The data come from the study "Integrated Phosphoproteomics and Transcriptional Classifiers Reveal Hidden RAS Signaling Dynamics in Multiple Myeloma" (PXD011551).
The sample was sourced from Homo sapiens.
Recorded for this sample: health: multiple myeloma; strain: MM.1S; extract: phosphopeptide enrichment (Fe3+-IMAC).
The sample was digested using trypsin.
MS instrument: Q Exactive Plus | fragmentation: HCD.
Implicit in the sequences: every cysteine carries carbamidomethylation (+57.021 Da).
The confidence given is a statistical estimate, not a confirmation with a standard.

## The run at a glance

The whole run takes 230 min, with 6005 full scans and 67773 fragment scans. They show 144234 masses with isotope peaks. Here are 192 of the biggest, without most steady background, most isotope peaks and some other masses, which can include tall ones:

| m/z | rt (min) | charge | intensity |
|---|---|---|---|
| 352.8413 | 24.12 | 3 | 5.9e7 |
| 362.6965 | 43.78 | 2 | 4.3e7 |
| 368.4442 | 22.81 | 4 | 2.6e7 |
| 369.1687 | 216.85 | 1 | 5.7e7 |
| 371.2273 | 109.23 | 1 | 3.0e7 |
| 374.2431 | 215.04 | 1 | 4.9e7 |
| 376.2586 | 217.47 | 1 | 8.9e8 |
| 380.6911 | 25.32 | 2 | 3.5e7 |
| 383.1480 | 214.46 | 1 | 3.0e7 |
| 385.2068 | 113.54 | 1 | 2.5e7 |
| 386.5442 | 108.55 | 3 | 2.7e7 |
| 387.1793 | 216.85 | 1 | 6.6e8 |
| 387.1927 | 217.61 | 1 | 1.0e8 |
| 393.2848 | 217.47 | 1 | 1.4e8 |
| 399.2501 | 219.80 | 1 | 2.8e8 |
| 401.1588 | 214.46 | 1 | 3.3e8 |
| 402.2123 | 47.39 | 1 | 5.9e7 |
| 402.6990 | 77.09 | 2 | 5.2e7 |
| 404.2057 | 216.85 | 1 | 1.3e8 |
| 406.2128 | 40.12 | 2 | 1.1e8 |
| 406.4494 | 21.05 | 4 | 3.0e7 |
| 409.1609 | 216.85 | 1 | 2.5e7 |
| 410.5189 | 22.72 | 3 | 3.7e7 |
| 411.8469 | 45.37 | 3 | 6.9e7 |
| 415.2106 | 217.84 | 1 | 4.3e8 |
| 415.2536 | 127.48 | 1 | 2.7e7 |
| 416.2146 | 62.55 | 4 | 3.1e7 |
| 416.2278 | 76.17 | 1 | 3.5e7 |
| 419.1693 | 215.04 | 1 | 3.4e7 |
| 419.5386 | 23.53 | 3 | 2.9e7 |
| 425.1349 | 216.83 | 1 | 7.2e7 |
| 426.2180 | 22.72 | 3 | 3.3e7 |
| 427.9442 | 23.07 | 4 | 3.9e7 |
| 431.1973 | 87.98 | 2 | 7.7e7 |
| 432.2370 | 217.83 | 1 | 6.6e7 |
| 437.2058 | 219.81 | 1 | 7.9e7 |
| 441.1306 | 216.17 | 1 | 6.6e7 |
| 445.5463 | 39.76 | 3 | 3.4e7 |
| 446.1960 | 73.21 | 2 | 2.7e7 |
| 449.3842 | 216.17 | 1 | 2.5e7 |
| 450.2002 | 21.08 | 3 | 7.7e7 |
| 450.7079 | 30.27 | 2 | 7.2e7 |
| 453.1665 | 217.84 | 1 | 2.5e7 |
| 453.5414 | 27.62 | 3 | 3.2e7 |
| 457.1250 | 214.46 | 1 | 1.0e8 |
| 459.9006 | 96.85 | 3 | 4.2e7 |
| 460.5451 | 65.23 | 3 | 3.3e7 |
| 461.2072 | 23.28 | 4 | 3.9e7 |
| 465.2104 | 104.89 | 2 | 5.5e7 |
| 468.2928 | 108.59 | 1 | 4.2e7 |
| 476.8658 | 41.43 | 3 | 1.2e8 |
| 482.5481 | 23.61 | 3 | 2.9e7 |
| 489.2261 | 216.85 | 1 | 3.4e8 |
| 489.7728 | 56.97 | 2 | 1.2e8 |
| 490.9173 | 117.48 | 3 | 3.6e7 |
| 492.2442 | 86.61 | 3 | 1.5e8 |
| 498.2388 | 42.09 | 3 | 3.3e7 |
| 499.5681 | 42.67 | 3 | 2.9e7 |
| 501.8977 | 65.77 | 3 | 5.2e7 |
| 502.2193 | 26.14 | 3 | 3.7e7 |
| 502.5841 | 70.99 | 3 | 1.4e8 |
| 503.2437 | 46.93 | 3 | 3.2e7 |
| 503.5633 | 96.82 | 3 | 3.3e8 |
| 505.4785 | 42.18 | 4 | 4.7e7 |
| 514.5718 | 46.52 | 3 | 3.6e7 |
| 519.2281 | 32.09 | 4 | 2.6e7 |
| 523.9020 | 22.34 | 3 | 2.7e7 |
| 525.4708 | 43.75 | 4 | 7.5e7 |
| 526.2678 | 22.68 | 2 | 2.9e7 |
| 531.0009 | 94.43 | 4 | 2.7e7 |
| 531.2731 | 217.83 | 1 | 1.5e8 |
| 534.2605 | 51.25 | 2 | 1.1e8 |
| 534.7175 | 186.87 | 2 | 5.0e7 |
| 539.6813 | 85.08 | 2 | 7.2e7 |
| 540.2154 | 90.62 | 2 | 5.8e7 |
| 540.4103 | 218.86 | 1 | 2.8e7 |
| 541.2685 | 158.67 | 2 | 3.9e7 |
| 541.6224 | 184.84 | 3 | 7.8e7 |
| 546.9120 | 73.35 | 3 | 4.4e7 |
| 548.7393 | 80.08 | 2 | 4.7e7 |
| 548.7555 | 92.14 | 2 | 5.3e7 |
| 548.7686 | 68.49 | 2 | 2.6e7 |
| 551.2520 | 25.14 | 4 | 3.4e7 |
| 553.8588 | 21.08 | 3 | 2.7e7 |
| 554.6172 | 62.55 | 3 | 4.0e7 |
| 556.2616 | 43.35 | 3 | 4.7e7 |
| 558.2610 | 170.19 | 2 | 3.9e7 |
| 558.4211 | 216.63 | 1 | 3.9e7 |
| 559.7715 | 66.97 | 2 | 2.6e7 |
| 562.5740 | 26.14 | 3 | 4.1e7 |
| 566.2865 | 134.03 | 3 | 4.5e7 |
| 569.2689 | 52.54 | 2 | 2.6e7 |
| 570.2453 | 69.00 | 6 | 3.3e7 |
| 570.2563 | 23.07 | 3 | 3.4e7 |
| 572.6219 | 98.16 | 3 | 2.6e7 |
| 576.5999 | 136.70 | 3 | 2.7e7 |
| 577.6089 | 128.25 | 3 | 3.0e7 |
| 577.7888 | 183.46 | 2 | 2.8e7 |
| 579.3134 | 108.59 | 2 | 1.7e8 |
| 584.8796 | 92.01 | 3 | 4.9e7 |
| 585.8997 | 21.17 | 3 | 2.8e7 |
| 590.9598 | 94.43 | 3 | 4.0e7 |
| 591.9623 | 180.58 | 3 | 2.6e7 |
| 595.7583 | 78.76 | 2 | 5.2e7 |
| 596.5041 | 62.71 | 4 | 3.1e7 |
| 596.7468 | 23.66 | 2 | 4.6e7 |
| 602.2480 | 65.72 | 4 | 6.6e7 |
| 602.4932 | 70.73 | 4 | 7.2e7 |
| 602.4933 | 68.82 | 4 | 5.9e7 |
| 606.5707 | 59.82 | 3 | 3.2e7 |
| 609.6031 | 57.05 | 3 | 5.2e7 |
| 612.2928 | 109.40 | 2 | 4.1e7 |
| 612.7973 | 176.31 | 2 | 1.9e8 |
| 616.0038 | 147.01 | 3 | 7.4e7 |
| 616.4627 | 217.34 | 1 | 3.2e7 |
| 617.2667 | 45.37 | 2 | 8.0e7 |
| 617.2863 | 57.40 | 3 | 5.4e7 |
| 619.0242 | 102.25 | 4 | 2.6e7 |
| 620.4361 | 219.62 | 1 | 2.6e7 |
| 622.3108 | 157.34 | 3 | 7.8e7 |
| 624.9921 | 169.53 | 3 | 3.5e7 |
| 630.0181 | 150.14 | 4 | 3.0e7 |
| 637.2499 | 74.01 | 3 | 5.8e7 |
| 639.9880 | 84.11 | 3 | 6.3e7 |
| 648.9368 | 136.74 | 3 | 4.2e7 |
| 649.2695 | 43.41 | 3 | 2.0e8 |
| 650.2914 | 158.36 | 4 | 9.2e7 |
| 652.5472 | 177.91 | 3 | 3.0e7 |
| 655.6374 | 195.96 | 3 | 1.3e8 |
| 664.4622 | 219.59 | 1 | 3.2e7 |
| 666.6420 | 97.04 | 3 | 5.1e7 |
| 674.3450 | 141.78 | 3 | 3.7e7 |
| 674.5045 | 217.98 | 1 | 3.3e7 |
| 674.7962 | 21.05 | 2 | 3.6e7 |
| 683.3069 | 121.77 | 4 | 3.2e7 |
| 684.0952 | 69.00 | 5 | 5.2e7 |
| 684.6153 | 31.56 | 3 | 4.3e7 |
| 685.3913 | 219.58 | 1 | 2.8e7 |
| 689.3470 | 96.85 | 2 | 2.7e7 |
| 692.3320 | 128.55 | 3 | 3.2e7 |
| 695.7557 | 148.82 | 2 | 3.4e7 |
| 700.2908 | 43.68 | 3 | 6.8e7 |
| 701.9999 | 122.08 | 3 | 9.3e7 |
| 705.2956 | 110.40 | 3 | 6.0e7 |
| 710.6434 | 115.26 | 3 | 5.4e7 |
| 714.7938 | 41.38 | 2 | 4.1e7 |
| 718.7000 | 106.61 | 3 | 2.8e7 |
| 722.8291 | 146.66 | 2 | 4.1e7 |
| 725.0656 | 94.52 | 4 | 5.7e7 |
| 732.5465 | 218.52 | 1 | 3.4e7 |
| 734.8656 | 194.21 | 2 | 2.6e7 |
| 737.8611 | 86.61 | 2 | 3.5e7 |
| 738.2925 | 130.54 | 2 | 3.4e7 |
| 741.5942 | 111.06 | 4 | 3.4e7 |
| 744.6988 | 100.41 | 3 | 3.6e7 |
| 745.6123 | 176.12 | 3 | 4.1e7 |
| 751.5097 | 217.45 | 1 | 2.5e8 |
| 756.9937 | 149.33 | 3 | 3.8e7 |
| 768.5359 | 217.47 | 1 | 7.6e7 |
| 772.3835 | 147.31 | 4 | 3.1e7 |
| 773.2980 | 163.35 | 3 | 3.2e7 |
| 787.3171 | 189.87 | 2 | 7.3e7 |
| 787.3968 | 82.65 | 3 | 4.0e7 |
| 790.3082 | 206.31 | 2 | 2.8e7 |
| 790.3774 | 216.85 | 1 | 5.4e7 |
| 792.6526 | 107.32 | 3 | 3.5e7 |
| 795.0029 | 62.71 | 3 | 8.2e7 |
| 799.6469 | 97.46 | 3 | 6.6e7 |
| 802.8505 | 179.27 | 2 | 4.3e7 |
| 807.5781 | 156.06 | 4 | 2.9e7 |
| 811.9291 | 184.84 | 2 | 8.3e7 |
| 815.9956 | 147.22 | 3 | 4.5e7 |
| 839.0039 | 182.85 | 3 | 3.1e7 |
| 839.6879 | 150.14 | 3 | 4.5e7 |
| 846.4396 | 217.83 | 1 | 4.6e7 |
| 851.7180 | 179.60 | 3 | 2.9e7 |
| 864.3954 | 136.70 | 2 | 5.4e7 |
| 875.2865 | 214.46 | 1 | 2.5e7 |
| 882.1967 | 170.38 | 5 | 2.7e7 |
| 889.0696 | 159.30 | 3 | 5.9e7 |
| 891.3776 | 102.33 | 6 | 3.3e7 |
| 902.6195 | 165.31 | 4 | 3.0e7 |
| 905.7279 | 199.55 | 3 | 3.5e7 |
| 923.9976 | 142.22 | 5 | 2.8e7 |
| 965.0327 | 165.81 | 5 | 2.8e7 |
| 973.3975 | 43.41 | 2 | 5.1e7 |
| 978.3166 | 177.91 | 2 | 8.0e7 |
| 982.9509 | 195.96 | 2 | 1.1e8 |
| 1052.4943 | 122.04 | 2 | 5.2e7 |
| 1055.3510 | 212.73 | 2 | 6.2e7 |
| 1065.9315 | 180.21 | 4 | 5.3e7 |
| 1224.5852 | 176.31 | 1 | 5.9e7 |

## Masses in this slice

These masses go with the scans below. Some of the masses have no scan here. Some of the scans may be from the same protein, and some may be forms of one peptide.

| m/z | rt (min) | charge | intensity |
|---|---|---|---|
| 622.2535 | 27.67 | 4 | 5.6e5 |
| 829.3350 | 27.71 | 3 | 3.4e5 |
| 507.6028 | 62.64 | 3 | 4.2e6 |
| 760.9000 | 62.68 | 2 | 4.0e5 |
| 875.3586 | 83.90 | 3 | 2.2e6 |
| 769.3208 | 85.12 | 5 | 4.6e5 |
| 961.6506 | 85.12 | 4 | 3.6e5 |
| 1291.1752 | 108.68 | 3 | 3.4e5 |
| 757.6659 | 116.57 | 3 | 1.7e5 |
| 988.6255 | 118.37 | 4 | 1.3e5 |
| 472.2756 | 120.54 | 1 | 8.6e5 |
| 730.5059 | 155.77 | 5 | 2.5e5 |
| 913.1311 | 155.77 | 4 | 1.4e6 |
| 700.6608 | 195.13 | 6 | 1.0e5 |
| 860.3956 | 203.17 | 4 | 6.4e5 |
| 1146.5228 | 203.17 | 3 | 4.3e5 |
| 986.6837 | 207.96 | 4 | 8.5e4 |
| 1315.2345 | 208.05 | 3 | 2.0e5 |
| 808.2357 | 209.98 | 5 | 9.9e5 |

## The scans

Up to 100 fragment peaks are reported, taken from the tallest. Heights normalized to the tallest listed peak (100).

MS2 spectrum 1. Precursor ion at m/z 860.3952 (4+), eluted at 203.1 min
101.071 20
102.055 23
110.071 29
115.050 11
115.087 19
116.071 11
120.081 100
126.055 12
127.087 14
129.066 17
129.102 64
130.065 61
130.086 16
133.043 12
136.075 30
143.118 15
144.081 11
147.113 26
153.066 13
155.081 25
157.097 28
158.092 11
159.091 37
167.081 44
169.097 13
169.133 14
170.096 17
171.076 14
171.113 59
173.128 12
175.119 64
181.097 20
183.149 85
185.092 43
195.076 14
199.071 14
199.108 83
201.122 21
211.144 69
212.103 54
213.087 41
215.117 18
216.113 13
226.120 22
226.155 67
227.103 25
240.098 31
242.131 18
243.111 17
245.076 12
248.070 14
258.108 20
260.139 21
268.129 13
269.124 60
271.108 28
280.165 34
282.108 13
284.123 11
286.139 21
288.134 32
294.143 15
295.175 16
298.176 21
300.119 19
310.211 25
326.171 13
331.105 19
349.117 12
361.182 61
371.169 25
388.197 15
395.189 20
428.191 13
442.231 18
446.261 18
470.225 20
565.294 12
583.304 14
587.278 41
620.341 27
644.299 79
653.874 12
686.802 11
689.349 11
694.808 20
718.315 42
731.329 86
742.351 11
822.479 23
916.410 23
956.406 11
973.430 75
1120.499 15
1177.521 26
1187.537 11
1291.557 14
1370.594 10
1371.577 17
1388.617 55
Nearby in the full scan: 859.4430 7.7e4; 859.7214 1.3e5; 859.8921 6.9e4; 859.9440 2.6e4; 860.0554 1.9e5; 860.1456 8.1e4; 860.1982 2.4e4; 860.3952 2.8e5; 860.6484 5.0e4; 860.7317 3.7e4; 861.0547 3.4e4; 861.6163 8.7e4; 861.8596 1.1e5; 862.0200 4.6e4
Fragment matches: 175.119 [y1] | 361.182 [y3] | 181.097 [y3²⁺] | 587.278 [y5] | 294.143 [y5²⁺] | 644.299 [y6] | 731.329 [y7] | 916.410 [y9] | 973.430 [y10] | 1120.499 [y11] | 1177.521 [y12] | 1291.557 [y13] | 1388.617 [y14] | 694.808 [y14²⁺] | 288.134 [b2] | 158.092 [y1-NH3] | 956.406 [y10-NH3] | 1370.594 [y14-H2O] | 1371.577 [y14-NH3] | 742.351 [y15-H2O²⁺] | 260.139 [a2] | 269.124 [int(PNG)] | 282.108 [int(PDS-H2O)] | 284.123 [int(GPE)] | 300.119 [int(PDS)] | 326.171 [int(PLD)] | 331.105 [int(SCT-H2O)] | 349.117 [int(SCT)] | 470.225 [int(PDSGL)] | 583.304 [int(PDSGLL)] | 718.315 [int(PKS(ph)PLD)] | 101.071 [immonium Q] | 102.055 [immonium E] | 120.081 [immonium F] | 133.043 [immonium C(cam)] | 159.091 [immonium W]
Proposed peptide: WTPKS(ph)PLDPDSGLLSCTLPNGFGGQSGPEGER with an M+2 precursor
Confidence: fairly confident
Other possibilities: none
Source protein: Sentrin-specific protease 3 (SENP3, Q9H4L4)

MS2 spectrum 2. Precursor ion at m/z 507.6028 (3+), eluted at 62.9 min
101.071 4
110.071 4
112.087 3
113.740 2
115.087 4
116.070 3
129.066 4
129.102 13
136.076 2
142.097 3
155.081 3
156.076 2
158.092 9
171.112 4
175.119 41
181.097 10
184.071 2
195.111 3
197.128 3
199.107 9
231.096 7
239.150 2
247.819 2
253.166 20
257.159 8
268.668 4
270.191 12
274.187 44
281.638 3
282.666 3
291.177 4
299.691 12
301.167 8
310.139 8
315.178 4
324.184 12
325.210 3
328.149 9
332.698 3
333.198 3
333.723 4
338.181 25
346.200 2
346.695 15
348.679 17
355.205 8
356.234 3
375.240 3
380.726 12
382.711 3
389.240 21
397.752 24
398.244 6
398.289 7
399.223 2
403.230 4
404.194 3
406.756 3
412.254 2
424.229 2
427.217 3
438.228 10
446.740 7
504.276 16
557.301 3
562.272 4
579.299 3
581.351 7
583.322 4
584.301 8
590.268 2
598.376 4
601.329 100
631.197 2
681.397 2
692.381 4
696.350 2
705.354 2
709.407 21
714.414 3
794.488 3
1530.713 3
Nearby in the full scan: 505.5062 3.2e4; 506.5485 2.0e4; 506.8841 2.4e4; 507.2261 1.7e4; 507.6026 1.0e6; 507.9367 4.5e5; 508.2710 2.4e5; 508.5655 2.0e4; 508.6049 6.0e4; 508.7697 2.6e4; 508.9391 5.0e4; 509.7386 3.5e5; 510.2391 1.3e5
Fragment matches: 175.119 [y1] | 274.187 [y2] | 403.230 [y3] | 504.276 [y4] | 601.329 [y5] | 301.167 [y5²⁺] | 714.414 [y6] | 270.191 [b2] | 398.289 [b3] | 404.194 [b6²⁺] | 158.092 [y1-NH3] | 257.159 [y2-NH3] | 583.322 [y5-H2O] | 584.301 [y5-NH3] | 253.166 [b2-NH3] | 581.351 [b5-H3PO4] | 291.177 [b5-H3PO4²⁺] | 709.407 [b6-H3PO4] | 355.205 [b6-H3PO4²⁺] | 171.112 [int(PT-CO)] | 181.097 [int(PT-H2O)] | 199.107 [int(PT)] | 231.096 [int(TE)] | 310.139 [int(PTE-H2O)] | 328.149 [int(PTE)] | 427.217 [int(PTEV)] | 101.071 [immonium Q] | 112.087 [immonium R-NH3]
Proposed peptide: IRKS(ph)NQIPTEVR
Confidence: confident
Other possibilities: none
Source protein: FUN14 domain-containing protein 2 (FUNDC2, Q9BWH2)

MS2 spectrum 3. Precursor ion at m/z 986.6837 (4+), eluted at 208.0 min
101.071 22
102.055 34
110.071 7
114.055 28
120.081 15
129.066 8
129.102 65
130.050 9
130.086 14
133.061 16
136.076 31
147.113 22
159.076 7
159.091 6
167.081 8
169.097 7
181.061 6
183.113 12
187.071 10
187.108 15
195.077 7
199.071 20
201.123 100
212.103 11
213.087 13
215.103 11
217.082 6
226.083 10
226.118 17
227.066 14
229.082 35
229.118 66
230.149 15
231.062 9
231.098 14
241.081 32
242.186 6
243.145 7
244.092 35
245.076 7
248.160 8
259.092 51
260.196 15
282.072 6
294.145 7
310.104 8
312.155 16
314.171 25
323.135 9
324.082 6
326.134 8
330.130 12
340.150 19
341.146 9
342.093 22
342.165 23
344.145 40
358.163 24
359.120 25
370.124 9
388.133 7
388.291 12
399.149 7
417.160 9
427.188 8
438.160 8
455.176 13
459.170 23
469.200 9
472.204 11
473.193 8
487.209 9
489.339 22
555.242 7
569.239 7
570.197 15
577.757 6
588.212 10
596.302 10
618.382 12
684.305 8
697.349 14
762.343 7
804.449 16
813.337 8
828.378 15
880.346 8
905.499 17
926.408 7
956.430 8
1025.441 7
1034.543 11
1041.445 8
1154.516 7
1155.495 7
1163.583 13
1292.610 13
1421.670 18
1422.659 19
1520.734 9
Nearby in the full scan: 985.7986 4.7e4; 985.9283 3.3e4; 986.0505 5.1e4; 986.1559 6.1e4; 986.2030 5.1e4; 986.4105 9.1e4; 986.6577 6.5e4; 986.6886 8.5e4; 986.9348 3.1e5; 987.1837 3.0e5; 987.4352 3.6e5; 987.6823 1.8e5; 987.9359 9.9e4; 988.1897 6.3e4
Fragment matches: 147.113 [y1] | 260.196 [y2] | 388.291 [y3] | 489.339 [y4] | 618.382 [y5] | 804.449 [y7] | 905.499 [y8] | 1034.543 [y9] | 1163.583 [y10] | 1292.610 [y11] | 1421.670 [y12] | 1520.734 [y13] | 114.055 [b1] | 229.082 [b2] | 342.165 [b3] | 828.378 [b7] | 956.430 [b8] | 129.102 [y1-H2O] | 130.086 [y1-NH3] | 242.186 [y2-H2O] | 1025.441 [b9-H3PO4] | 1154.516 [b10-H3PO4] | 577.757 [b10-H3PO4²⁺] | 813.337 [b14-H3PO4²⁺] | 314.171 [a3] | 330.130 [int(DDV)] | 340.150 [int(ELD-H2O)] | 344.145 [int(DID)] | 358.163 [int(ELD)] | 359.120 [int(DQD)] | 370.124 [int(EEE-H2O)] | 388.133 [int(EEE)] | 417.160 [int(EETG)] | 459.170 [int(DLDD)] | 472.204 [int(LDQD)] | 101.071 [immonium Q] | 102.055 [immonium E]
Proposed peptide: (ac)-ADIDNKEQS(ph)ELDQDLDDVEEVEEEETGEETKLK
Confidence: fairly confident
Other possibilities: none
Source protein: Nucleosome assembly protein 1-like 1 (NAP1L1, P55209)

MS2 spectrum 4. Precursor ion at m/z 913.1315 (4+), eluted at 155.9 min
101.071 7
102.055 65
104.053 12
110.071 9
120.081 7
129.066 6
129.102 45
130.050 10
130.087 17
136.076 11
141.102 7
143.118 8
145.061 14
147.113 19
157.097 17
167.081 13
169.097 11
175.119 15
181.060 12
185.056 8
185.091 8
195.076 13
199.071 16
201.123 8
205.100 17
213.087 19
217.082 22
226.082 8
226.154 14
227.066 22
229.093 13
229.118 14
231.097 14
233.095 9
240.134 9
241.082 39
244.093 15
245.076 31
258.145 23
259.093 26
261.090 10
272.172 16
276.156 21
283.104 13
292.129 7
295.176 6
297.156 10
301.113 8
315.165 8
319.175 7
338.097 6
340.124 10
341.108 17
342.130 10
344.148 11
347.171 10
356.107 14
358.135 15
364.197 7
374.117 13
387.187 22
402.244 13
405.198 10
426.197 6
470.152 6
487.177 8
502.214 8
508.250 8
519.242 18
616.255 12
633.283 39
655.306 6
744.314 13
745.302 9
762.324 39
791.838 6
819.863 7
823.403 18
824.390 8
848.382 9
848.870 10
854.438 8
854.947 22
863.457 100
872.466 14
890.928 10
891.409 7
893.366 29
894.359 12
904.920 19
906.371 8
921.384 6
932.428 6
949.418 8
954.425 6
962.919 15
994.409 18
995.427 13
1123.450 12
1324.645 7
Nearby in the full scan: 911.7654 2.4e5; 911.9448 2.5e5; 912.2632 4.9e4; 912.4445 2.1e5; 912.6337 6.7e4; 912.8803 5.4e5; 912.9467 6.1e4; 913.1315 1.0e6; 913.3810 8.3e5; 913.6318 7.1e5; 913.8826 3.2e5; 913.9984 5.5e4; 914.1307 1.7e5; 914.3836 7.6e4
Fragment matches: 147.113 [y1] | 276.156 [y2] | 405.198 [y3] | 519.242 [y4] | 633.283 [y5] | 762.324 [y6] | 893.366 [y7] | 994.409 [y8] | 1123.450 [y9] | 145.061 [b2] | 791.838 [b13²⁺] | 906.371 [b16²⁺] | 962.919 [b17²⁺] | 129.102 [y1-H2O] | 130.087 [y1-NH3] | 258.145 [y2-H2O] | 387.187 [y3-H2O] | 502.214 [y4-NH3] | 616.255 [y5-NH3] | 744.314 [y6-H2O] | 745.302 [y6-NH3] | 301.113 [b4-H3PO4] | 340.124 [int(ENN-H2O)] | 344.148 [int(VED)] | 356.107 [int(EDE-H2O)] | 358.135 [int(ENN)] | 374.117 [int(EDE)] | 487.177 [int(ENNE)] | 101.071 [immonium Q] | 102.055 [immonium E] | 104.053 [immonium M] | 110.071 [immonium H] | 136.076 [immonium Y]
Proposed peptide: SGSS(ph)PKWTHDKYQGDGIVEDEEETMENNEEK with an M+1 precursor
Confidence: leaning
Other possibilities: SGS(ph)SPKWTHDKYQGDGIVEDEEETMENNEEK with an M+1 precursor, doubtful
Positional isomers that this scan does not fully resolve.
Source protein: Bcl-2-associated transcription factor 1 (BCLAF1, Q9NYF8), if the peptide is right

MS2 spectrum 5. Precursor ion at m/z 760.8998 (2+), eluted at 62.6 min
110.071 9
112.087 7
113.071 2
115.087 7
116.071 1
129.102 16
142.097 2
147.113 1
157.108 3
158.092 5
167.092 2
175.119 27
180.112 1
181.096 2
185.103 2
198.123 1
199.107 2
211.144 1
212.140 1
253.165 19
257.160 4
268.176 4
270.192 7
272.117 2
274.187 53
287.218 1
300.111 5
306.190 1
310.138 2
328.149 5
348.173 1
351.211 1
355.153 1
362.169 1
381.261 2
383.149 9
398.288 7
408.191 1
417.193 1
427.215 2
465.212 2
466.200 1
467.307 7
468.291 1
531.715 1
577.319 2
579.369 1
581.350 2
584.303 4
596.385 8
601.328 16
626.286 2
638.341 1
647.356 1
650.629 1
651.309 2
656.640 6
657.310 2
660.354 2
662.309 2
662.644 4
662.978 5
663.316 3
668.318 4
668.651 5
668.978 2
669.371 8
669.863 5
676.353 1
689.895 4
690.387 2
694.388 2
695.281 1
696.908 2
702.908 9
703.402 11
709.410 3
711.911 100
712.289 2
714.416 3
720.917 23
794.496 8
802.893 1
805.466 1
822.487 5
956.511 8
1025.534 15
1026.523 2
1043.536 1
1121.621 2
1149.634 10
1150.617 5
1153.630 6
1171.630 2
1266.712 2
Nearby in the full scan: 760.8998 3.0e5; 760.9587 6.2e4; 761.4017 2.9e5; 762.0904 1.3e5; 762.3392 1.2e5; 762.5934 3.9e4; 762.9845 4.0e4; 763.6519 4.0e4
Same neutral mass as scan 2, at another charge and at about the same time. The peaks in common include scan 2's b2, b3, y1, y2, y5 and y6.
Fragment matches: 175.119 [y1] | 274.187 [y2] | 601.328 [y5] | 714.416 [y6] | 956.511 [y8] | 270.192 [b2] | 398.288 [b3] | 157.108 [y1-H2O] | 158.092 [y1-NH3] | 257.160 [y2-NH3] | 584.303 [y5-NH3] | 1025.534 [y9-H3PO4] | 1153.630 [y10-H3PO4] | 577.319 [y10-H3PO4²⁺] | 253.165 [b2-NH3] | 381.261 [b3-NH3] | 467.307 [b4-H3PO4] | 581.350 [b5-H3PO4] | 662.309 [b5-NH3] | 709.410 [b6-H3PO4] | 822.487 [b7-H3PO4] | 1149.634 [b10-H3PO4] | 711.911 [precursor-H3PO4²⁺] | 181.096 [int(PT-H2O)] | 199.107 [int(PT)] | 211.144 [int(IP)] | 310.138 [int(PTE-H2O)] | 328.149 [int(PTE)] | 427.215 [int(PTEV)] | 112.087 [immonium R-NH3]
Proposed peptide: IRKS(ph)NQIPTEVR
Confidence: confident
Other possibilities: none
Source protein: FUN14 domain-containing protein 2 (FUNDC2, Q9BWH2)

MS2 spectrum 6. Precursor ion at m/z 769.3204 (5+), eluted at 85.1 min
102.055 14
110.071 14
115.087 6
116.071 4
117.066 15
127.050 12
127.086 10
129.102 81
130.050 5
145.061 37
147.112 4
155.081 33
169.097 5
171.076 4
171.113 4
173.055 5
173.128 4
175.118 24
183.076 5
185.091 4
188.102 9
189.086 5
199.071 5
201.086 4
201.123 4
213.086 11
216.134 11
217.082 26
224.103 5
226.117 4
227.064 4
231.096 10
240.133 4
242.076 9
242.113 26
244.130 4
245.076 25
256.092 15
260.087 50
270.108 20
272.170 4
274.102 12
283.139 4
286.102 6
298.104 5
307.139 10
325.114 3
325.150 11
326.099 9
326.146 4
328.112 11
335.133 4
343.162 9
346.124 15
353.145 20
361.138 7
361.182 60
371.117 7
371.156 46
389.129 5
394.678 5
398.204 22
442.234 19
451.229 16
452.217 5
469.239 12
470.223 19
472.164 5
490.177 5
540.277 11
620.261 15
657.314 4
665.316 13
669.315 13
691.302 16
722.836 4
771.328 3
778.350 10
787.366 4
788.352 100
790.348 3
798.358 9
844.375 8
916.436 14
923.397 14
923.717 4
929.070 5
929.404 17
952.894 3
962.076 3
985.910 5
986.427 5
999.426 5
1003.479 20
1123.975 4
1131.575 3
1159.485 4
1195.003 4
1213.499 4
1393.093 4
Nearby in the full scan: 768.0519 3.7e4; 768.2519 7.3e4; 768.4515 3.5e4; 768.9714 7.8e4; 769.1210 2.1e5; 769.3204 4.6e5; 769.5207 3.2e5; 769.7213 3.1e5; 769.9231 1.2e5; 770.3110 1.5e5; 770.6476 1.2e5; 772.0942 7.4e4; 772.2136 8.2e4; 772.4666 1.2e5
Fragment matches: 175.118 [y1] | 361.182 [y3] | 620.261 [y6] | 691.302 [y7] | 788.352 [y8] | 394.678 [y8²⁺] | 916.436 [y9] | 1003.479 [y10] | 1131.575 [y11] | 145.061 [b2] | 260.087 [b3] | 389.129 [b4] | 490.177 [b5] | 771.328 [y8-NH3] | 665.316 [y13-H3PO4²⁺] | 722.836 [y14-H3PO4²⁺] | 844.375 [y16-H3PO4²⁺] | 1123.975 [y21-H3PO4²⁺] | 1159.485 [y22-H3PO4²⁺] | 1195.003 [y23-H3PO4²⁺] | 127.050 [b2-H2O] | 242.076 [b3-H2O] | 371.117 [b4-H2O] | 472.164 [b5-H2O] | 117.066 [a2] | 224.103 [int(PGS-H2O)] | 226.117 [int(PAG)] | 242.113 [int(PGS)] | 256.092 [int(GSE-H2O)] | 270.108 [int(PGD)] | 274.102 [int(GSE)] | 328.112 [int(DET-H2O)] | 343.162 [int(TPGS)] | 346.124 [int(DET)] | 371.156 [int(PGSE)] | 398.204 [int(PGDK)] | 469.239 [int(PGDKA)] | 470.223 [int(PGSEV)] | 540.277 [int(PGDKAA)] | 102.055 [immonium E]
Proposed peptide: SGDETPGSEVPGDKAAEEQ(deam)GDDQDS(ph)EKSKPAGSDGER
Confidence: tentative
Other possibilities: SGDETPGSEVPGDKAAEEQGDDQDS(ph)EKSKPAGSDGER with an M+1 precursor, doubtful; SGDETPGSEVPGDKAAEEQGDDQ(deam)DS(ph)EKSKPAGSDGER, doubtful
The 1 Da shift has two readings: isotope or deamidation.
Source protein: Heterogeneous nuclear ribonucleoprotein U-like protein 2 (HNRNPUL2, Q1KMD3)

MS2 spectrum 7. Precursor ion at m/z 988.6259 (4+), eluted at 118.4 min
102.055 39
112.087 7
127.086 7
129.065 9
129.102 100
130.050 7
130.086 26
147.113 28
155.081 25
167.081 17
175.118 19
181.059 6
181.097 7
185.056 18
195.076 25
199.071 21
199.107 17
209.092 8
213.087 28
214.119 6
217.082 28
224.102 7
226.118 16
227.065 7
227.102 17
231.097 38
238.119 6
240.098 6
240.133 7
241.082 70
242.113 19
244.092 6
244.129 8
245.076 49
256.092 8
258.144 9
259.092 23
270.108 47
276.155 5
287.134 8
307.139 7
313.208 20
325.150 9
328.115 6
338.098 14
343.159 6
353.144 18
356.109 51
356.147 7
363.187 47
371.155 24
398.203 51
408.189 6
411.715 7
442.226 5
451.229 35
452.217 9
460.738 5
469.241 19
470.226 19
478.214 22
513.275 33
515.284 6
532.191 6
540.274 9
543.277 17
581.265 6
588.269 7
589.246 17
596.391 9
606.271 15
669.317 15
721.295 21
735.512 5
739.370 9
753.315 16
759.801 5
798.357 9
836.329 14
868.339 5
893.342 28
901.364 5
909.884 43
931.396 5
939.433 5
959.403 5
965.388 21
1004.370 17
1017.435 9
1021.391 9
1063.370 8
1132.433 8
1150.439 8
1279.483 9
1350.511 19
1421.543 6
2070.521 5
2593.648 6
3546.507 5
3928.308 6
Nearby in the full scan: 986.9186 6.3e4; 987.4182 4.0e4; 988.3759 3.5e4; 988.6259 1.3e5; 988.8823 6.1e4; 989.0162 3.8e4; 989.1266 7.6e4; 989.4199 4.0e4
Fragment matches: 147.113 [y1] | 276.155 [y2] | 363.187 [y3] | 478.214 [y4] | 606.271 [y5] | 721.295 [y6] | 836.329 [y7] | 893.342 [y8] | 1021.391 [y9] | 1150.439 [y10] | 1279.483 [y11] | 1350.511 [y12] | 1421.543 [y13] | 909.884 [y17²⁺] | 959.403 [y18²⁺] | 259.092 [b2] | 129.102 [y1-H2O] | 130.086 [y1-NH3] | 258.144 [y2-H2O] | 588.269 [y5-H2O] | 589.246 [y5-NH3] | 1004.370 [y9-NH3] | 1132.433 [y10-H2O] | 901.364 [y17-NH3²⁺] | 241.082 [b2-H2O] | 356.109 [b3-H2O] | 102.055 [a1] | 231.097 [a2] | 224.102 [int(PGS-H2O)] | 242.113 [int(PGS)] | 270.108 [int(PGD)] | 371.155 [int(PGSE)] | 398.203 [int(PGDK)] | 469.241 [int(PGDKA)] | 540.274 [int(PGDKAA)] | 112.087 [immonium R-NH3]
Proposed peptide: EEDEPEERS(ph)GDET(ph)PGSEVPGDKAAEEQGDDQDSEK with an M+1 precursor
Confidence: tentative
Other possibilities: EEDEPEERSGDET(ph)PGS(ph)EVPGDKAAEEQGDDQDSEK with an M+1 precursor, doubtful; EEDEPEERS(ph)GDETPGS(ph)EVPGDKAAEEQGDDQDSEK with an M+1 precursor, doubtful
Positional isomers that this scan does not fully resolve.
Source protein: Heterogeneous nuclear ribonucleoprotein U-like protein 2 (HNRNPUL2, Q1KMD3)

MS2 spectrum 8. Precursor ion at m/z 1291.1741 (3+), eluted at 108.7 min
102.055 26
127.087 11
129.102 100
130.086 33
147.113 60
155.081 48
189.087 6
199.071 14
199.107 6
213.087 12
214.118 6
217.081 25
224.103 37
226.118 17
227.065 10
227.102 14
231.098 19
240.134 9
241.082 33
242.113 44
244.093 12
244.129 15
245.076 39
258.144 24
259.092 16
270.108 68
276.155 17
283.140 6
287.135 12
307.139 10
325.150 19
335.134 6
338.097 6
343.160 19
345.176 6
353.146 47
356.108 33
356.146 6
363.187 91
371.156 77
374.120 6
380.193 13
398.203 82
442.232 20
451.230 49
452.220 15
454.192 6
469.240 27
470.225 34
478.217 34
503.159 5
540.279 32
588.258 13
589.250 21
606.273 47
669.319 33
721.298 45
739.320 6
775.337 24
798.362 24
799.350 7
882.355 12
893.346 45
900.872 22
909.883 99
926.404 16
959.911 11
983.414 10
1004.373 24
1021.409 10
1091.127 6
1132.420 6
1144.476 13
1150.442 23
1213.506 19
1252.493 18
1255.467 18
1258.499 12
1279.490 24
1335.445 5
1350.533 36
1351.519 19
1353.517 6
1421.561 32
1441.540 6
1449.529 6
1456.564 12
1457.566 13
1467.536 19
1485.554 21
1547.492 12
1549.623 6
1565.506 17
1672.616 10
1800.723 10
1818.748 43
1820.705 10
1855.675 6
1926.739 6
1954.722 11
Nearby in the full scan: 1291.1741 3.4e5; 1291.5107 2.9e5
Fragment matches: 147.113 [y1] | 276.155 [y2] | 363.187 [y3] | 478.217 [y4] | 606.273 [y5] | 721.298 [y6] | 893.346 [y8] | 1021.409 [y9] | 1150.442 [y10] | 1279.490 [y11] | 1350.533 [y12] | 1421.561 [y13] | 775.337 [y14²⁺] | 1818.748 [y17] | 909.883 [y17²⁺] | 1144.476 [y22²⁺] | 259.092 [b2] | 374.120 [b3] | 503.159 [b4] | 129.102 [y1-H2O] | 130.086 [y1-NH3] | 258.144 [y2-H2O] | 345.176 [y3-H2O] | 588.258 [y5-H2O] | 589.250 [y5-NH3] | 1004.373 [y9-NH3] | 900.872 [y17-H2O²⁺] | 241.082 [b2-H2O] | 356.108 [b3-H2O] | 1255.467 [b11-H3PO4] | 1335.445 [b11-H2O] | 1485.554 [b13-H3PO4] | 1565.506 [b13-H2O] | 1252.493 [b23-NH3²⁺] | 102.055 [a1] | 231.098 [a2] | 127.087 [int(PG-CO)] | 155.081 [int(PG)] | 189.087 [int(SE-CO)] | 199.071 [int(SE-H2O)] | 199.107 [int(TP)] | 217.081 [int(SE)] | 224.103 [int(PGS-H2O)] | 227.065 [int(ED-H2O)] | 227.102 [int(EP)] | 242.113 [int(PGS)] | 244.093 [int(DQ)] | 244.129 [int(DK)] | 245.076 [int(ED)] | 270.108 [int(PGD)] | 343.160 [int(TPGS)] | 356.146 [int(EPE)] | 371.156 [int(PGSE)] | 398.203 [int(PGDK)] | 469.240 [int(PGDKA)] | 470.225 [int(PGSEV)] | 540.279 [int(PGDKAA)]
Proposed peptide: EEDEPEERS(ph)GDETPGSEVPGDKAAEEQGDDQDSEK with an M+1 precursor
Confidence: leaning
Other possibilities: EEDEPEERSGDET(ph)PGSEVPGDKAAEEQGDDQDSEK with an M+1 precursor, doubtful
Positional isomers that this scan does not fully resolve.
Source protein: Heterogeneous nuclear ribonucleoprotein U-like protein 2 (HNRNPUL2, Q1KMD3)

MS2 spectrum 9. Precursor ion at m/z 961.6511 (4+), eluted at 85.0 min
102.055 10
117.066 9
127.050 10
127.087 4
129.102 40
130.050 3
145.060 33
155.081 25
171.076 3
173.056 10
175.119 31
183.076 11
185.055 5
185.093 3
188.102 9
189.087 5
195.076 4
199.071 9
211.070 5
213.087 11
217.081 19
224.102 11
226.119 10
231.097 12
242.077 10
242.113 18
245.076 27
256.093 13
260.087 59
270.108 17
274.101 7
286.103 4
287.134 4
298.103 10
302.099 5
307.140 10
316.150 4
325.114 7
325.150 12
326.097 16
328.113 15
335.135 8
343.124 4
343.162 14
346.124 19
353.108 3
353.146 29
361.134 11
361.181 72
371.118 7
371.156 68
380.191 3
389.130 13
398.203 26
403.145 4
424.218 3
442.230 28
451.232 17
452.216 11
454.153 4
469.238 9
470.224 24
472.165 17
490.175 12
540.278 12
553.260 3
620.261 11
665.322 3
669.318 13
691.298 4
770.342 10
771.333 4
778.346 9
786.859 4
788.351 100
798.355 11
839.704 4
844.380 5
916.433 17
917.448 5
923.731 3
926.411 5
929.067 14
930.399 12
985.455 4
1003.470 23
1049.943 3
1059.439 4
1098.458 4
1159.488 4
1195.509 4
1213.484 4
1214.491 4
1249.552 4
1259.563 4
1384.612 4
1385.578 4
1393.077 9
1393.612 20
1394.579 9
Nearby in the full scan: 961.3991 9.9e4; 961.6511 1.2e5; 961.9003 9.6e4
Fragment matches: 175.119 [y1] | 361.181 [y3] | 620.261 [y6] | 691.298 [y7] | 788.351 [y8] | 1003.470 [y10] | 145.060 [b2] | 260.087 [b3] | 389.130 [b4] | 490.175 [b5] | 287.134 [y2-NH3] | 770.342 [y8-H2O] | 771.333 [y8-NH3] | 985.455 [y10-H2O] | 665.322 [y13-H3PO4²⁺] | 786.859 [y15-H3PO4²⁺] | 844.380 [y16-H3PO4²⁺] | 930.399 [y18-H3PO4²⁺] | 127.050 [b2-H2O] | 242.077 [b3-H2O] | 371.118 [b4-H2O] | 472.165 [b5-H2O] | 117.066 [a2] | 361.134 [a4] | 224.102 [int(PGS-H2O)] | 226.119 [int(PAG)] | 242.113 [int(PGS)] | 256.093 [int(GSE-H2O)] | 270.108 [int(PGD)] | 274.101 [int(GSE)] | 302.099 [int(GDE)] | 316.150 [int(SEV)] | 328.113 [int(DET-H2O)] | 343.162 [int(TPGS)] | 346.124 [int(DET)] | 371.156 [int(PGSE)] | 398.203 [int(PGDK)] | 403.145 [int(GDET)] | 469.238 [int(PGDKA)] | 470.224 [int(PGSEV)] | 540.278 [int(PGDKAA)] | 102.055 [immonium E]
Proposed peptide: SGDETPGSEVPGDKAAEEQGDDQDS(ph)EKSKPAGSDGER with an M+2 precursor
Confidence: fairly confident
Other possibilities: none
Source protein: Heterogeneous nuclear ribonucleoprotein U-like protein 2 (HNRNPUL2, Q1KMD3)

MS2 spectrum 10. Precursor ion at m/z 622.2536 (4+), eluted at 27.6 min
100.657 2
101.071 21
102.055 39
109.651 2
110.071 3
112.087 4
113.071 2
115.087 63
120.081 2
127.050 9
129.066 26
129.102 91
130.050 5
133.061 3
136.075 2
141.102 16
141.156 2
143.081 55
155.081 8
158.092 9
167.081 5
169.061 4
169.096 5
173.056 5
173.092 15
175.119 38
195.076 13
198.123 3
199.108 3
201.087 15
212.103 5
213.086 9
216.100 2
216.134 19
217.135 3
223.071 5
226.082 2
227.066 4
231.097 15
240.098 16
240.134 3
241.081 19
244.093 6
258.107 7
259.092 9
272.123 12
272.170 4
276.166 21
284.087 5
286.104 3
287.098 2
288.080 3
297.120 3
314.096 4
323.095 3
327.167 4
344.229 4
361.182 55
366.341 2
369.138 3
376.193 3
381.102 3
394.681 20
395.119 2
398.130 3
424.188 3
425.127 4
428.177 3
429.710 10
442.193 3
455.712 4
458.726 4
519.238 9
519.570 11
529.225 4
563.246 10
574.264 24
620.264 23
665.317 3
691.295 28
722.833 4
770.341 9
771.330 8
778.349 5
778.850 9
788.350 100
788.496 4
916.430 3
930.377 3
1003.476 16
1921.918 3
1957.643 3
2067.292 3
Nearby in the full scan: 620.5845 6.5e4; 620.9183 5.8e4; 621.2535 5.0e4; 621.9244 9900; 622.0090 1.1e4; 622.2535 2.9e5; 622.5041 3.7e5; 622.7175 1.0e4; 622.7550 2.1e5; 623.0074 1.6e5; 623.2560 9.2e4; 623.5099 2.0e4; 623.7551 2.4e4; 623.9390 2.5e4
Fragment matches: 175.119 [y1] | 361.182 [y3] | 563.246 [y5] | 620.264 [y6] | 691.295 [y7] | 788.350 [y8] | 394.681 [y8²⁺] | 458.726 [y9²⁺] | 1003.476 [y10] | 143.081 [b2] | 272.123 [b3] | 529.225 [b5] | 158.092 [y1-NH3] | 770.341 [y8-H2O] | 771.330 [y8-NH3] | 665.317 [y13-H3PO4²⁺] | 722.833 [y14-H3PO4²⁺] | 115.087 [a2] | 129.066 [int(AG)] | 141.102 [int(PA-CO)] | 169.096 [int(PA)] | 173.056 [int(GD)] | 173.092 [int(AE-CO)] | 198.123 [int(KS-H2O)] | 201.087 [int(AE)] | 216.100 [int(AGS)] | 216.134 [int(KS)] | 231.097 [int(EE-CO)] | 240.098 [int(EQ-H2O)] | 241.081 [int(EE-H2O)] | 244.093 [int(DQ)] | 258.107 [int(EQ)] | 259.092 [int(EE)] | 288.080 [int(GDD)] | 344.229 [int(KSK)] | 428.177 [int(PAGSD)] | 101.071 [immonium Q] | 102.055 [immonium E] | 112.087 [immonium R-NH3]
Proposed peptide: AAEEQGDDQDS(ph)EKSKPAGSDGER
Confidence: confident
Other possibilities: none
Source protein: Heterogeneous nuclear ribonucleoprotein U-like protein 2 (HNRNPUL2, Q1KMD3)

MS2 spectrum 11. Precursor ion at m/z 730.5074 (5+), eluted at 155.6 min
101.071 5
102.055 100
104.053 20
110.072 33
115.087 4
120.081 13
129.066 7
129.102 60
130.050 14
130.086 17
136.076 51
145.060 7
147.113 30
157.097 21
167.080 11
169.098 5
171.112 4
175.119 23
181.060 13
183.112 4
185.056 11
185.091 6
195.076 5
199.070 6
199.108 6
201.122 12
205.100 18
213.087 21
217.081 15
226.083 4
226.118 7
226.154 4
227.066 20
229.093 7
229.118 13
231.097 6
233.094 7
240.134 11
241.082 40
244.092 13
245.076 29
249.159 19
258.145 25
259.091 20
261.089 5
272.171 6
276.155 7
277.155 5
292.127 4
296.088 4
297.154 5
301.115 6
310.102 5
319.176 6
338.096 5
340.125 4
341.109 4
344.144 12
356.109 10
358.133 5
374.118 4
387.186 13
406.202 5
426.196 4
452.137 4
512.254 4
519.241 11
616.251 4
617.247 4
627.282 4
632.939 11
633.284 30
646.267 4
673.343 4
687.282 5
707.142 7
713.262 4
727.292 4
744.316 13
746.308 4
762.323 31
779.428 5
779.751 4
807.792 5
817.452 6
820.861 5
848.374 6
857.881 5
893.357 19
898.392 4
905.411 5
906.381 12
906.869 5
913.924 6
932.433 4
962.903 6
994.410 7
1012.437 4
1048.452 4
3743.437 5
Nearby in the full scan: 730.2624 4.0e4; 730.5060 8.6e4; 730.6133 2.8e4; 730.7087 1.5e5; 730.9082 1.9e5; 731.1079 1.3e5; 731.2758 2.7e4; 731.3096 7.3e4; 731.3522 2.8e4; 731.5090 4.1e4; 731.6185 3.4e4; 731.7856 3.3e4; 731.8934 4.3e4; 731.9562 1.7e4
Fragment matches: 147.113 [y1] | 276.155 [y2] | 519.241 [y4] | 633.284 [y5] | 762.323 [y6] | 893.357 [y7] | 994.410 [y8] | 145.060 [b2] | 646.267 [b11²⁺] | 906.381 [b16²⁺] | 962.903 [b17²⁺] | 1012.437 [b18²⁺] | 129.102 [y1-H2O] | 130.086 [y1-NH3] | 258.145 [y2-H2O] | 387.186 [y3-H2O] | 616.251 [y5-NH3] | 744.316 [y6-H2O] | 301.115 [b4-H3PO4] | 913.924 [b17-H3PO4²⁺] | 340.125 [int(ENN-H2O)] | 344.144 [int(VED)] | 356.109 [int(EDE-H2O)] | 358.133 [int(ENN)] | 374.118 [int(EDE)] | 101.071 [immonium Q] | 102.055 [immonium E] | 104.053 [immonium M] | 110.072 [immonium H] | 136.076 [immonium Y]
Proposed peptide: SGSS(ph)PKWTHDKYQGDGIVEDEEETMENNEEK
Confidence: leaning
Other possibilities: SGS(ph)SPKWTHDKYQGDGIVEDEEETMENNEEK, doubtful
Positional isomers that this scan does not fully resolve.
Source protein: Bcl-2-associated transcription factor 1 (BCLAF1, Q9NYF8)

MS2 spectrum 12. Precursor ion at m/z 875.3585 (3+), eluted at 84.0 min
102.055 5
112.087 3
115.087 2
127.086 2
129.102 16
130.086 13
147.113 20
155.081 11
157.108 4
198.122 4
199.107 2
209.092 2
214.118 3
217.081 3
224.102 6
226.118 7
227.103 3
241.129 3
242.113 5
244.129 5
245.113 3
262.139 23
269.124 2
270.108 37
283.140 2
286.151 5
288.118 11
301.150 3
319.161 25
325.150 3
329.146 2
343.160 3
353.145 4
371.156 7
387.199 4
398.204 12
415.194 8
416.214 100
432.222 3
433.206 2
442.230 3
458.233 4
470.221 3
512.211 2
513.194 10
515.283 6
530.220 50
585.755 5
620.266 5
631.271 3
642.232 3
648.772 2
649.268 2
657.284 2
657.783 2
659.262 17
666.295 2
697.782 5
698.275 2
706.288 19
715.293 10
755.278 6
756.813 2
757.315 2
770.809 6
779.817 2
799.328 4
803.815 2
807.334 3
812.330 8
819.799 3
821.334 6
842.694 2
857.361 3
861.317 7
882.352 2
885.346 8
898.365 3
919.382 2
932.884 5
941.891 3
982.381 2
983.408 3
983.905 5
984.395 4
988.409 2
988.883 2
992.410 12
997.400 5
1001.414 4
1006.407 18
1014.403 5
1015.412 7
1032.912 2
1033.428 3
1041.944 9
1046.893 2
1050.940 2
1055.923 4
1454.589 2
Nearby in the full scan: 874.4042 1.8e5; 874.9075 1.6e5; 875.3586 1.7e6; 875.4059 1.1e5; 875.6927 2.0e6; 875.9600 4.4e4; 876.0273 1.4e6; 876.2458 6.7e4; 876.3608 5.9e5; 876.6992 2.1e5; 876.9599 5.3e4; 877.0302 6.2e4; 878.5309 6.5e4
Fragment matches: 147.113 [y1] | 262.139 [y2] | 319.161 [y3] | 416.214 [y4] | 515.283 [y5] | 983.408 [y18²⁺] | 286.151 [b2] | 415.194 [b3] | 530.220 [b4] | 659.262 [b5] | 1014.403 [b8] | 585.755 [b9²⁺] | 755.278 [b12²⁺] | 819.799 [b13²⁺] | 129.102 [y1-H2O] | 130.086 [y1-NH3] | 244.129 [y2-H2O] | 245.113 [y2-NH3] | 301.150 [y3-H2O] | 398.204 [y4-H2O] | 269.124 [b2-NH3] | 512.211 [b4-H2O] | 513.194 [b4-NH3] | 642.232 [b5-NH3] | 620.266 [b10-H3PO4²⁺] | 648.772 [b11-H3PO4²⁺] | 706.288 [b12-H3PO4²⁺] | 770.809 [b13-H3PO4²⁺] | 821.334 [b14-H3PO4²⁺] | 861.317 [b14-H2O²⁺] | 898.365 [b16-H3PO4²⁺] | 941.891 [b17-H3PO4²⁺] | 1006.407 [b18-H3PO4²⁺] | 1046.893 [b18-NH3²⁺] | 387.199 [a3] | 631.271 [a5] | 842.694 [precursor-H3PO4³⁺] | 127.086 [int(PG-CO)] | 155.081 [int(PG)] | 199.107 [int(TP)] | 209.092 [int(EP-H2O)] | 217.081 [int(SE)] | 224.102 [int(PGS-H2O)] | 227.103 [int(EP)] | 242.113 [int(PGS)] | 270.108 [int(PGD)] | 343.160 [int(TPGS)] | 371.156 [int(PGSE)] | 470.221 [int(PGSEV)] | 102.055 [immonium E] | 112.087 [immonium R-NH3] | 649.268 [b11-H3PO4²⁺ isotope] | 983.905 [y18²⁺ isotope]
Proposed peptide: REEDEPEERS(ph)GDETPGSEVPGDK
Confidence: confident
Other possibilities: none
Source protein: Heterogeneous nuclear ribonucleoprotein U-like protein 2 (HNRNPUL2, Q1KMD3)

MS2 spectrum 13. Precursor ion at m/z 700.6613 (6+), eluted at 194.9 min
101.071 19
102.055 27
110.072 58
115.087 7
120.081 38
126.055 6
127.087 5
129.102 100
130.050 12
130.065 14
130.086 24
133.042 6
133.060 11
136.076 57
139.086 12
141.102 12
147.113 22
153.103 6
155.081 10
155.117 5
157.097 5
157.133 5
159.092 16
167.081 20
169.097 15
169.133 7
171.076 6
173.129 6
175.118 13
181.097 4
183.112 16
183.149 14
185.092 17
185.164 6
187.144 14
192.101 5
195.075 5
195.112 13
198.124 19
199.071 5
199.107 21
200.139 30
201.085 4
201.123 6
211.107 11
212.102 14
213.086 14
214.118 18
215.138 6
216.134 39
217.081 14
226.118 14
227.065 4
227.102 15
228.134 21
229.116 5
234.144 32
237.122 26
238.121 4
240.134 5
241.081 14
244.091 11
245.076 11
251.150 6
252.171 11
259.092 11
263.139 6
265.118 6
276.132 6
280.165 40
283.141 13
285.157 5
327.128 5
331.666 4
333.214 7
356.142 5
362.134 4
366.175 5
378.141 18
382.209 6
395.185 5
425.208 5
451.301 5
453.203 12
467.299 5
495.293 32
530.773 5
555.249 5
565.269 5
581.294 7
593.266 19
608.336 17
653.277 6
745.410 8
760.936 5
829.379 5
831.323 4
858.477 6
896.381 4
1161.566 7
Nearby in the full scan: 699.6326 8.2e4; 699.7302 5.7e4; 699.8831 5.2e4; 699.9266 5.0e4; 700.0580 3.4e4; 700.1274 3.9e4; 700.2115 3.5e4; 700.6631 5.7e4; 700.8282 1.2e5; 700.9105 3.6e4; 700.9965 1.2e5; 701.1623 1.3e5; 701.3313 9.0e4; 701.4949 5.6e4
Fragment matches: 147.113 [y1] | 234.144 [y2] | 333.214 [y3] | 608.336 [y5] | 745.410 [y6] | 858.477 [y7] | 530.773 [y9²⁺] | 581.294 [y10²⁺] | 593.266 [b5] | 129.102 [y1-H2O] | 130.086 [y1-NH3] | 216.134 [y2-H2O] | 198.124 [b2-H3PO4] | 285.157 [b3-H3PO4] | 382.209 [b4-H3PO4] | 495.293 [b5-H3PO4] | 565.269 [a5] | 356.142 [int(PEE)] | 366.175 [int(DLH)] | 653.277 [int(PPEEEA)] | 101.071 [immonium Q] | 102.055 [immonium E] | 110.072 [immonium H] | 120.081 [immonium F] | 136.076 [immonium Y]
Proposed peptide: S(ph)KSPLPPEEEAKDEEEDQTLVNLDTYTSDLHFQVSK
Confidence: tentative
Other possibilities: SKS(ph)PLPPEEEAKDEEEDQTLVNLDTYTSDLHFQVSK, doubtful
Positional isomers that this scan does not fully resolve.
Source protein: Heterogeneous nuclear ribonucleoprotein U-like protein 2 (HNRNPUL2, Q1KMD3)

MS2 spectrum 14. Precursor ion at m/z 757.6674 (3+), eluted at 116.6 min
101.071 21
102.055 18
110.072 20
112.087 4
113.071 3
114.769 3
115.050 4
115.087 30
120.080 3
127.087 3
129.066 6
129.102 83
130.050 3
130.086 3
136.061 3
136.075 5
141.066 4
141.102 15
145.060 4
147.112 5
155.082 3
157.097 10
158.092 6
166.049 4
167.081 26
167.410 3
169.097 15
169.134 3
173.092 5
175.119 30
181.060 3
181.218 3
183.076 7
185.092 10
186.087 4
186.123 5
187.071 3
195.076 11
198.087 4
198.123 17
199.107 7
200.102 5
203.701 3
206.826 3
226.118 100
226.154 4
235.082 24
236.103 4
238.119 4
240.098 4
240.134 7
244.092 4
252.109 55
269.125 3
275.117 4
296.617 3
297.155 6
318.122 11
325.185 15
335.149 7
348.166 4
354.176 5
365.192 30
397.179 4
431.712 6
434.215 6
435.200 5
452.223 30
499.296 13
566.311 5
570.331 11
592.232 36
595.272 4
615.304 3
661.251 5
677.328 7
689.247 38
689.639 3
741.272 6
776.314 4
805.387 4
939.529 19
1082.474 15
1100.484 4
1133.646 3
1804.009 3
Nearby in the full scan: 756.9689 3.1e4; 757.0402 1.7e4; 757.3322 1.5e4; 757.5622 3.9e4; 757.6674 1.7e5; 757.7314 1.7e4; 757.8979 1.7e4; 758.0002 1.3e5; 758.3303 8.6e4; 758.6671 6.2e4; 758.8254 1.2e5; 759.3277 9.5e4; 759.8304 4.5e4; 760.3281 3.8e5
Fragment matches: 175.119 [y1] | 335.149 [y2] | 592.232 [y4] | 296.617 [y4²⁺] | 776.314 [y6] | 1100.484 [y9] | 252.109 [b2] | 365.192 [b3] | 452.223 [b4] | 677.328 [b6] | 805.387 [b7] | 431.712 [b8²⁺] | 158.092 [y1-NH3] | 318.122 [y2-NH3] | 661.251 [y5-H2O] | 1082.474 [y9-H2O] | 235.082 [b2-NH3] | 348.166 [b3-NH3] | 434.215 [b4-H2O] | 435.200 [b4-NH3] | 186.087 [int(GGA)] | 325.185 [int(PQV)] | 354.176 [int(PQQ)] | 101.071 [immonium Q] | 110.072 [immonium H] | 112.087 [immonium R-NH3]
Proposed peptide: NHLSPQQGGAT(ph)PQVPSPCCR
Confidence: confident
Other possibilities: none
Source protein: Sentrin-specific protease 3 (SENP3, Q9H4L4)

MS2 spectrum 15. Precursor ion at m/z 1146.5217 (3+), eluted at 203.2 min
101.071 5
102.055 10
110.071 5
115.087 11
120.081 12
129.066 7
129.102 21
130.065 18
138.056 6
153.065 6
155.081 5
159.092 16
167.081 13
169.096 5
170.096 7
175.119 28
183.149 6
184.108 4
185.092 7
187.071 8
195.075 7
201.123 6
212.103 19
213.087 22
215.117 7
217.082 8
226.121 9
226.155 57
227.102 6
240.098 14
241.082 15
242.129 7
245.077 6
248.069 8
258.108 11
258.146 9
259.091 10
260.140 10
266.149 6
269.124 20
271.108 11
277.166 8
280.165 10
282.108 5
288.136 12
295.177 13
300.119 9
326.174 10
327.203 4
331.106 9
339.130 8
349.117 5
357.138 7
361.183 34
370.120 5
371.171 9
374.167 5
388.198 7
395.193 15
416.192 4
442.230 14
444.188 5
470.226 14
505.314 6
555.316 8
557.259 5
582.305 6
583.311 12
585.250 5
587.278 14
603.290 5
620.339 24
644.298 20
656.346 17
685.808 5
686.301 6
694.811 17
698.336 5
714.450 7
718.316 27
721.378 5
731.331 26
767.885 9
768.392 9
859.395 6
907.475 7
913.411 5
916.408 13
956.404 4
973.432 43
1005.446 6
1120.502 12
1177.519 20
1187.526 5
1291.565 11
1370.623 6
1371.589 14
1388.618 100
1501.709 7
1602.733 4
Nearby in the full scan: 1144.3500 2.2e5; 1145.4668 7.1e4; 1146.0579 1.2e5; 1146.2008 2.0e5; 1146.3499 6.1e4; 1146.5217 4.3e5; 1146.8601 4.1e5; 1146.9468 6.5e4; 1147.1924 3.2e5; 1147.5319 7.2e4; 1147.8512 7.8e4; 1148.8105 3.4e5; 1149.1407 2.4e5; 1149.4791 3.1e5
Fragment matches: 175.119 [y1] | 361.183 [y3] | 587.278 [y5] | 644.298 [y6] | 731.331 [y7] | 859.395 [y8] | 916.408 [y9] | 973.432 [y10] | 1120.502 [y11] | 1177.519 [y12] | 1291.565 [y13] | 1388.618 [y14] | 694.811 [y14²⁺] | 1501.709 [y15] | 288.136 [b2] | 1005.446 [b8] | 956.404 [y10-NH3] | 1371.589 [y14-NH3] | 685.808 [y14-H2O²⁺] | 686.301 [y14-NH3²⁺] | 582.305 [b5-H3PO4] | 907.475 [b8-H3PO4] | 260.140 [a2] | 258.146 [int(SGL)] | 269.124 [int(PNG)] | 282.108 [int(PDS-H2O)] | 300.119 [int(PDS)] | 327.203 [int(TPK)] | 331.106 [int(SCT-H2O)] | 349.117 [int(SCT)] | 357.138 [int(PDSG)] | 416.192 [int(PNGF)] | 470.226 [int(PDSGL)] | 583.311 [int(PDSGLL)] | 603.290 [int(PKS(ph)PL)] | 718.316 [int(PKS(ph)PLD)] | 101.071 [immonium Q] | 102.055 [immonium E] | 120.081 [immonium F] | 159.092 [immonium W]
Proposed peptide: WTPKS(ph)PLDPDSGLLSCTLPNGFGGQSGPEGER with an M+1 precursor
Confidence: fairly confident
Other possibilities: none
Source protein: Sentrin-specific protease 3 (SENP3, Q9H4L4)

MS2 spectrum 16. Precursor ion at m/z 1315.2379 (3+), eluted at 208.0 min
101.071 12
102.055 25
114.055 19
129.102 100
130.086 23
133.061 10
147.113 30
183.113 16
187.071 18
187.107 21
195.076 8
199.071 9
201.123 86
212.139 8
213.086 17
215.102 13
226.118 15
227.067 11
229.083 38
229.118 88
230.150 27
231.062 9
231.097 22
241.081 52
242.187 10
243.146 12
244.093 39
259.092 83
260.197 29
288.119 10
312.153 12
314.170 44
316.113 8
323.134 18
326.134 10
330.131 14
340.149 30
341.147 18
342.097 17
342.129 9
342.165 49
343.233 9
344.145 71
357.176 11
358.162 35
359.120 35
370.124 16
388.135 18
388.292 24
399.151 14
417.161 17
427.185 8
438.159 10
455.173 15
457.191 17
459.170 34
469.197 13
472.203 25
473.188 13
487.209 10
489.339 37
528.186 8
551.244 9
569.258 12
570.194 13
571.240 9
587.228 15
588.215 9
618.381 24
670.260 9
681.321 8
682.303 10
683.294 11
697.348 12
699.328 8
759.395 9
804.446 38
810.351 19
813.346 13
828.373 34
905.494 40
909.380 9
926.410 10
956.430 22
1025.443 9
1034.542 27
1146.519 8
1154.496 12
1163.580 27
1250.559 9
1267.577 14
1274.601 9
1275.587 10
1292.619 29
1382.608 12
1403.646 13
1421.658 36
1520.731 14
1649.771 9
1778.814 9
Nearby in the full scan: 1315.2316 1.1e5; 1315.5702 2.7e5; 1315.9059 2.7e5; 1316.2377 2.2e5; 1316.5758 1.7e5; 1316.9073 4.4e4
The same neutral mass as scan 3, in a different charge state and at about the same time. Shared peaks include that scan's y5, y7, y8, y9, y10, y11, y12 and y13.
Fragment matches: 147.113 [y1] | 260.197 [y2] | 388.292 [y3] | 489.339 [y4] | 618.381 [y5] | 804.446 [y7] | 905.494 [y8] | 1034.542 [y9] | 1163.580 [y10] | 1292.619 [y11] | 1421.658 [y12] | 1520.731 [y13] | 1649.771 [y14] | 1778.814 [y15] | 114.055 [b1] | 229.083 [b2] | 342.165 [b3] | 457.191 [b4] | 571.240 [b5] | 699.328 [b6] | 828.373 [b7] | 956.430 [b8] | 129.102 [y1-H2O] | 130.086 [y1-NH3] | 242.187 [y2-H2O] | 1274.601 [y11-H2O] | 1275.587 [y11-NH3] | 1403.646 [y12-H2O] | 681.321 [b6-H2O] | 682.303 [b6-NH3] | 1025.443 [b9-H3PO4] | 1154.496 [b10-H3PO4] | 1267.577 [b11-H3PO4] | 1382.608 [b12-H3PO4] | 813.346 [b14-H3PO4²⁺] | 314.170 [a3] | 288.119 [int(ETG)] | 316.113 [int(GEE)] | 330.131 [int(DDV)] | 340.149 [int(ELD-H2O)] | 343.233 [int(TKL)] | 344.145 [int(DID)] | 357.176 [int(LDQ)] | 358.162 [int(ELD)] | 359.120 [int(DQD)] | 370.124 [int(EEE-H2O)] | 388.135 [int(EEE)] | 417.161 [int(EETG)] | 459.170 [int(DLDD)] | 472.203 [int(LDQD)] | 473.188 [int(DVEE)] | 101.071 [immonium Q] | 102.055 [immonium E]
Proposed peptide: (ac)-ADIDNKEQS(ph)ELDQDLDDVEEVEEEETGEETKLK
Confidence: confident
Other possibilities: none
Source protein: Nucleosome assembly protein 1-like 1 (NAP1L1, P55209)

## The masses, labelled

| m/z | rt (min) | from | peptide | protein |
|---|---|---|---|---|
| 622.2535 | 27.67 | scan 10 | AAEEQGDDQDS(ph)EKSKPAGSDGER | HNRNPUL2 |
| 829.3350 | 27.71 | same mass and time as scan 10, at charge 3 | AAEEQGDDQDS(ph)EKSKPAGSDGER | HNRNPUL2 |
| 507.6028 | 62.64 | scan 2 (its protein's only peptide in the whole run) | IRKS(ph)NQIPTEVR | FUNDC2 (rests on one peptide) |
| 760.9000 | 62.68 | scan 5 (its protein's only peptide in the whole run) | IRKS(ph)NQIPTEVR | FUNDC2 (rests on one peptide) |
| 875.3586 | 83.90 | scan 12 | REEDEPEERS(ph)GDETPGSEVPGDK | HNRNPUL2 |
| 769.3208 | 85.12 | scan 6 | SGDETPGSEVPGDKAAEEQ(deam)GDDQDS(ph)EKSKPAGSDGER (uncertain) | HNRNPUL2 |
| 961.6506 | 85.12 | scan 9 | SGDETPGSEVPGDKAAEEQGDDQDS(ph)EKSKPAGSDGER with an M+2 precursor | HNRNPUL2 |
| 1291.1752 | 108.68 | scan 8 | EEDEPEERS(ph)GDETPGSEVPGDKAAEEQGDDQDSEK with an M+1 precursor (site uncertain) | HNRNPUL2 |
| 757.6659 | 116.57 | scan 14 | NHLSPQQGGAT(ph)PQVPSPCCR | SENP3 |
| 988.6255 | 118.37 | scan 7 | EEDEPEERS(ph)GDET(ph)PGSEVPGDKAAEEQGDDQDSEK with an M+1 precursor (site uncertain) | HNRNPUL2 |
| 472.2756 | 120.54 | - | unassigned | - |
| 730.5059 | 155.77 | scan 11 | SGSS(ph)PKWTHDKYQGDGIVEDEEETMENNEEK (site uncertain) | BCLAF1 |
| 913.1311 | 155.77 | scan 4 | SGSS(ph)PKWTHDKYQGDGIVEDEEETMENNEEK with an M+1 precursor (uncertain) | BCLAF1, if the peptide is right |
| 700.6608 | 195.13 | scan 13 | S(ph)KSPLPPEEEAKDEEEDQTLVNLDTYTSDLHFQVSK (site uncertain) | HNRNPUL2 |
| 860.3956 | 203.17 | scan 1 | WTPKS(ph)PLDPDSGLLSCTLPNGFGGQSGPEGER with an M+2 precursor | SENP3 |
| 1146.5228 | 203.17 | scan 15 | WTPKS(ph)PLDPDSGLLSCTLPNGFGGQSGPEGER with an M+1 precursor | SENP3 |
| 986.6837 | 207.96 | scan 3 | (ac)-ADIDNKEQS(ph)ELDQDLDDVEEVEEEETGEETKLK | NAP1L1 |
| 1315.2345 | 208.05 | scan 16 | (ac)-ADIDNKEQS(ph)ELDQDLDDVEEVEEEETGEETKLK | NAP1L1 |
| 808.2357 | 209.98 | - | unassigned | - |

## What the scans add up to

- Scans 1, 14 and 15: 2 peptides of Sentrin-specific protease 3 (SENP3, Q9H4L4). These scans cover residues 166-185 and 228-259 of its 574 residues.
- Scans 6, 7, 8, 9, 10, 12 and 13: 5 peptides of Heterogeneous nuclear ribonucleoprotein U-like protein 2 (HNRNPUL2, Q1KMD3). These scans cover residues 152-197 and 226-261 of its 747 residues.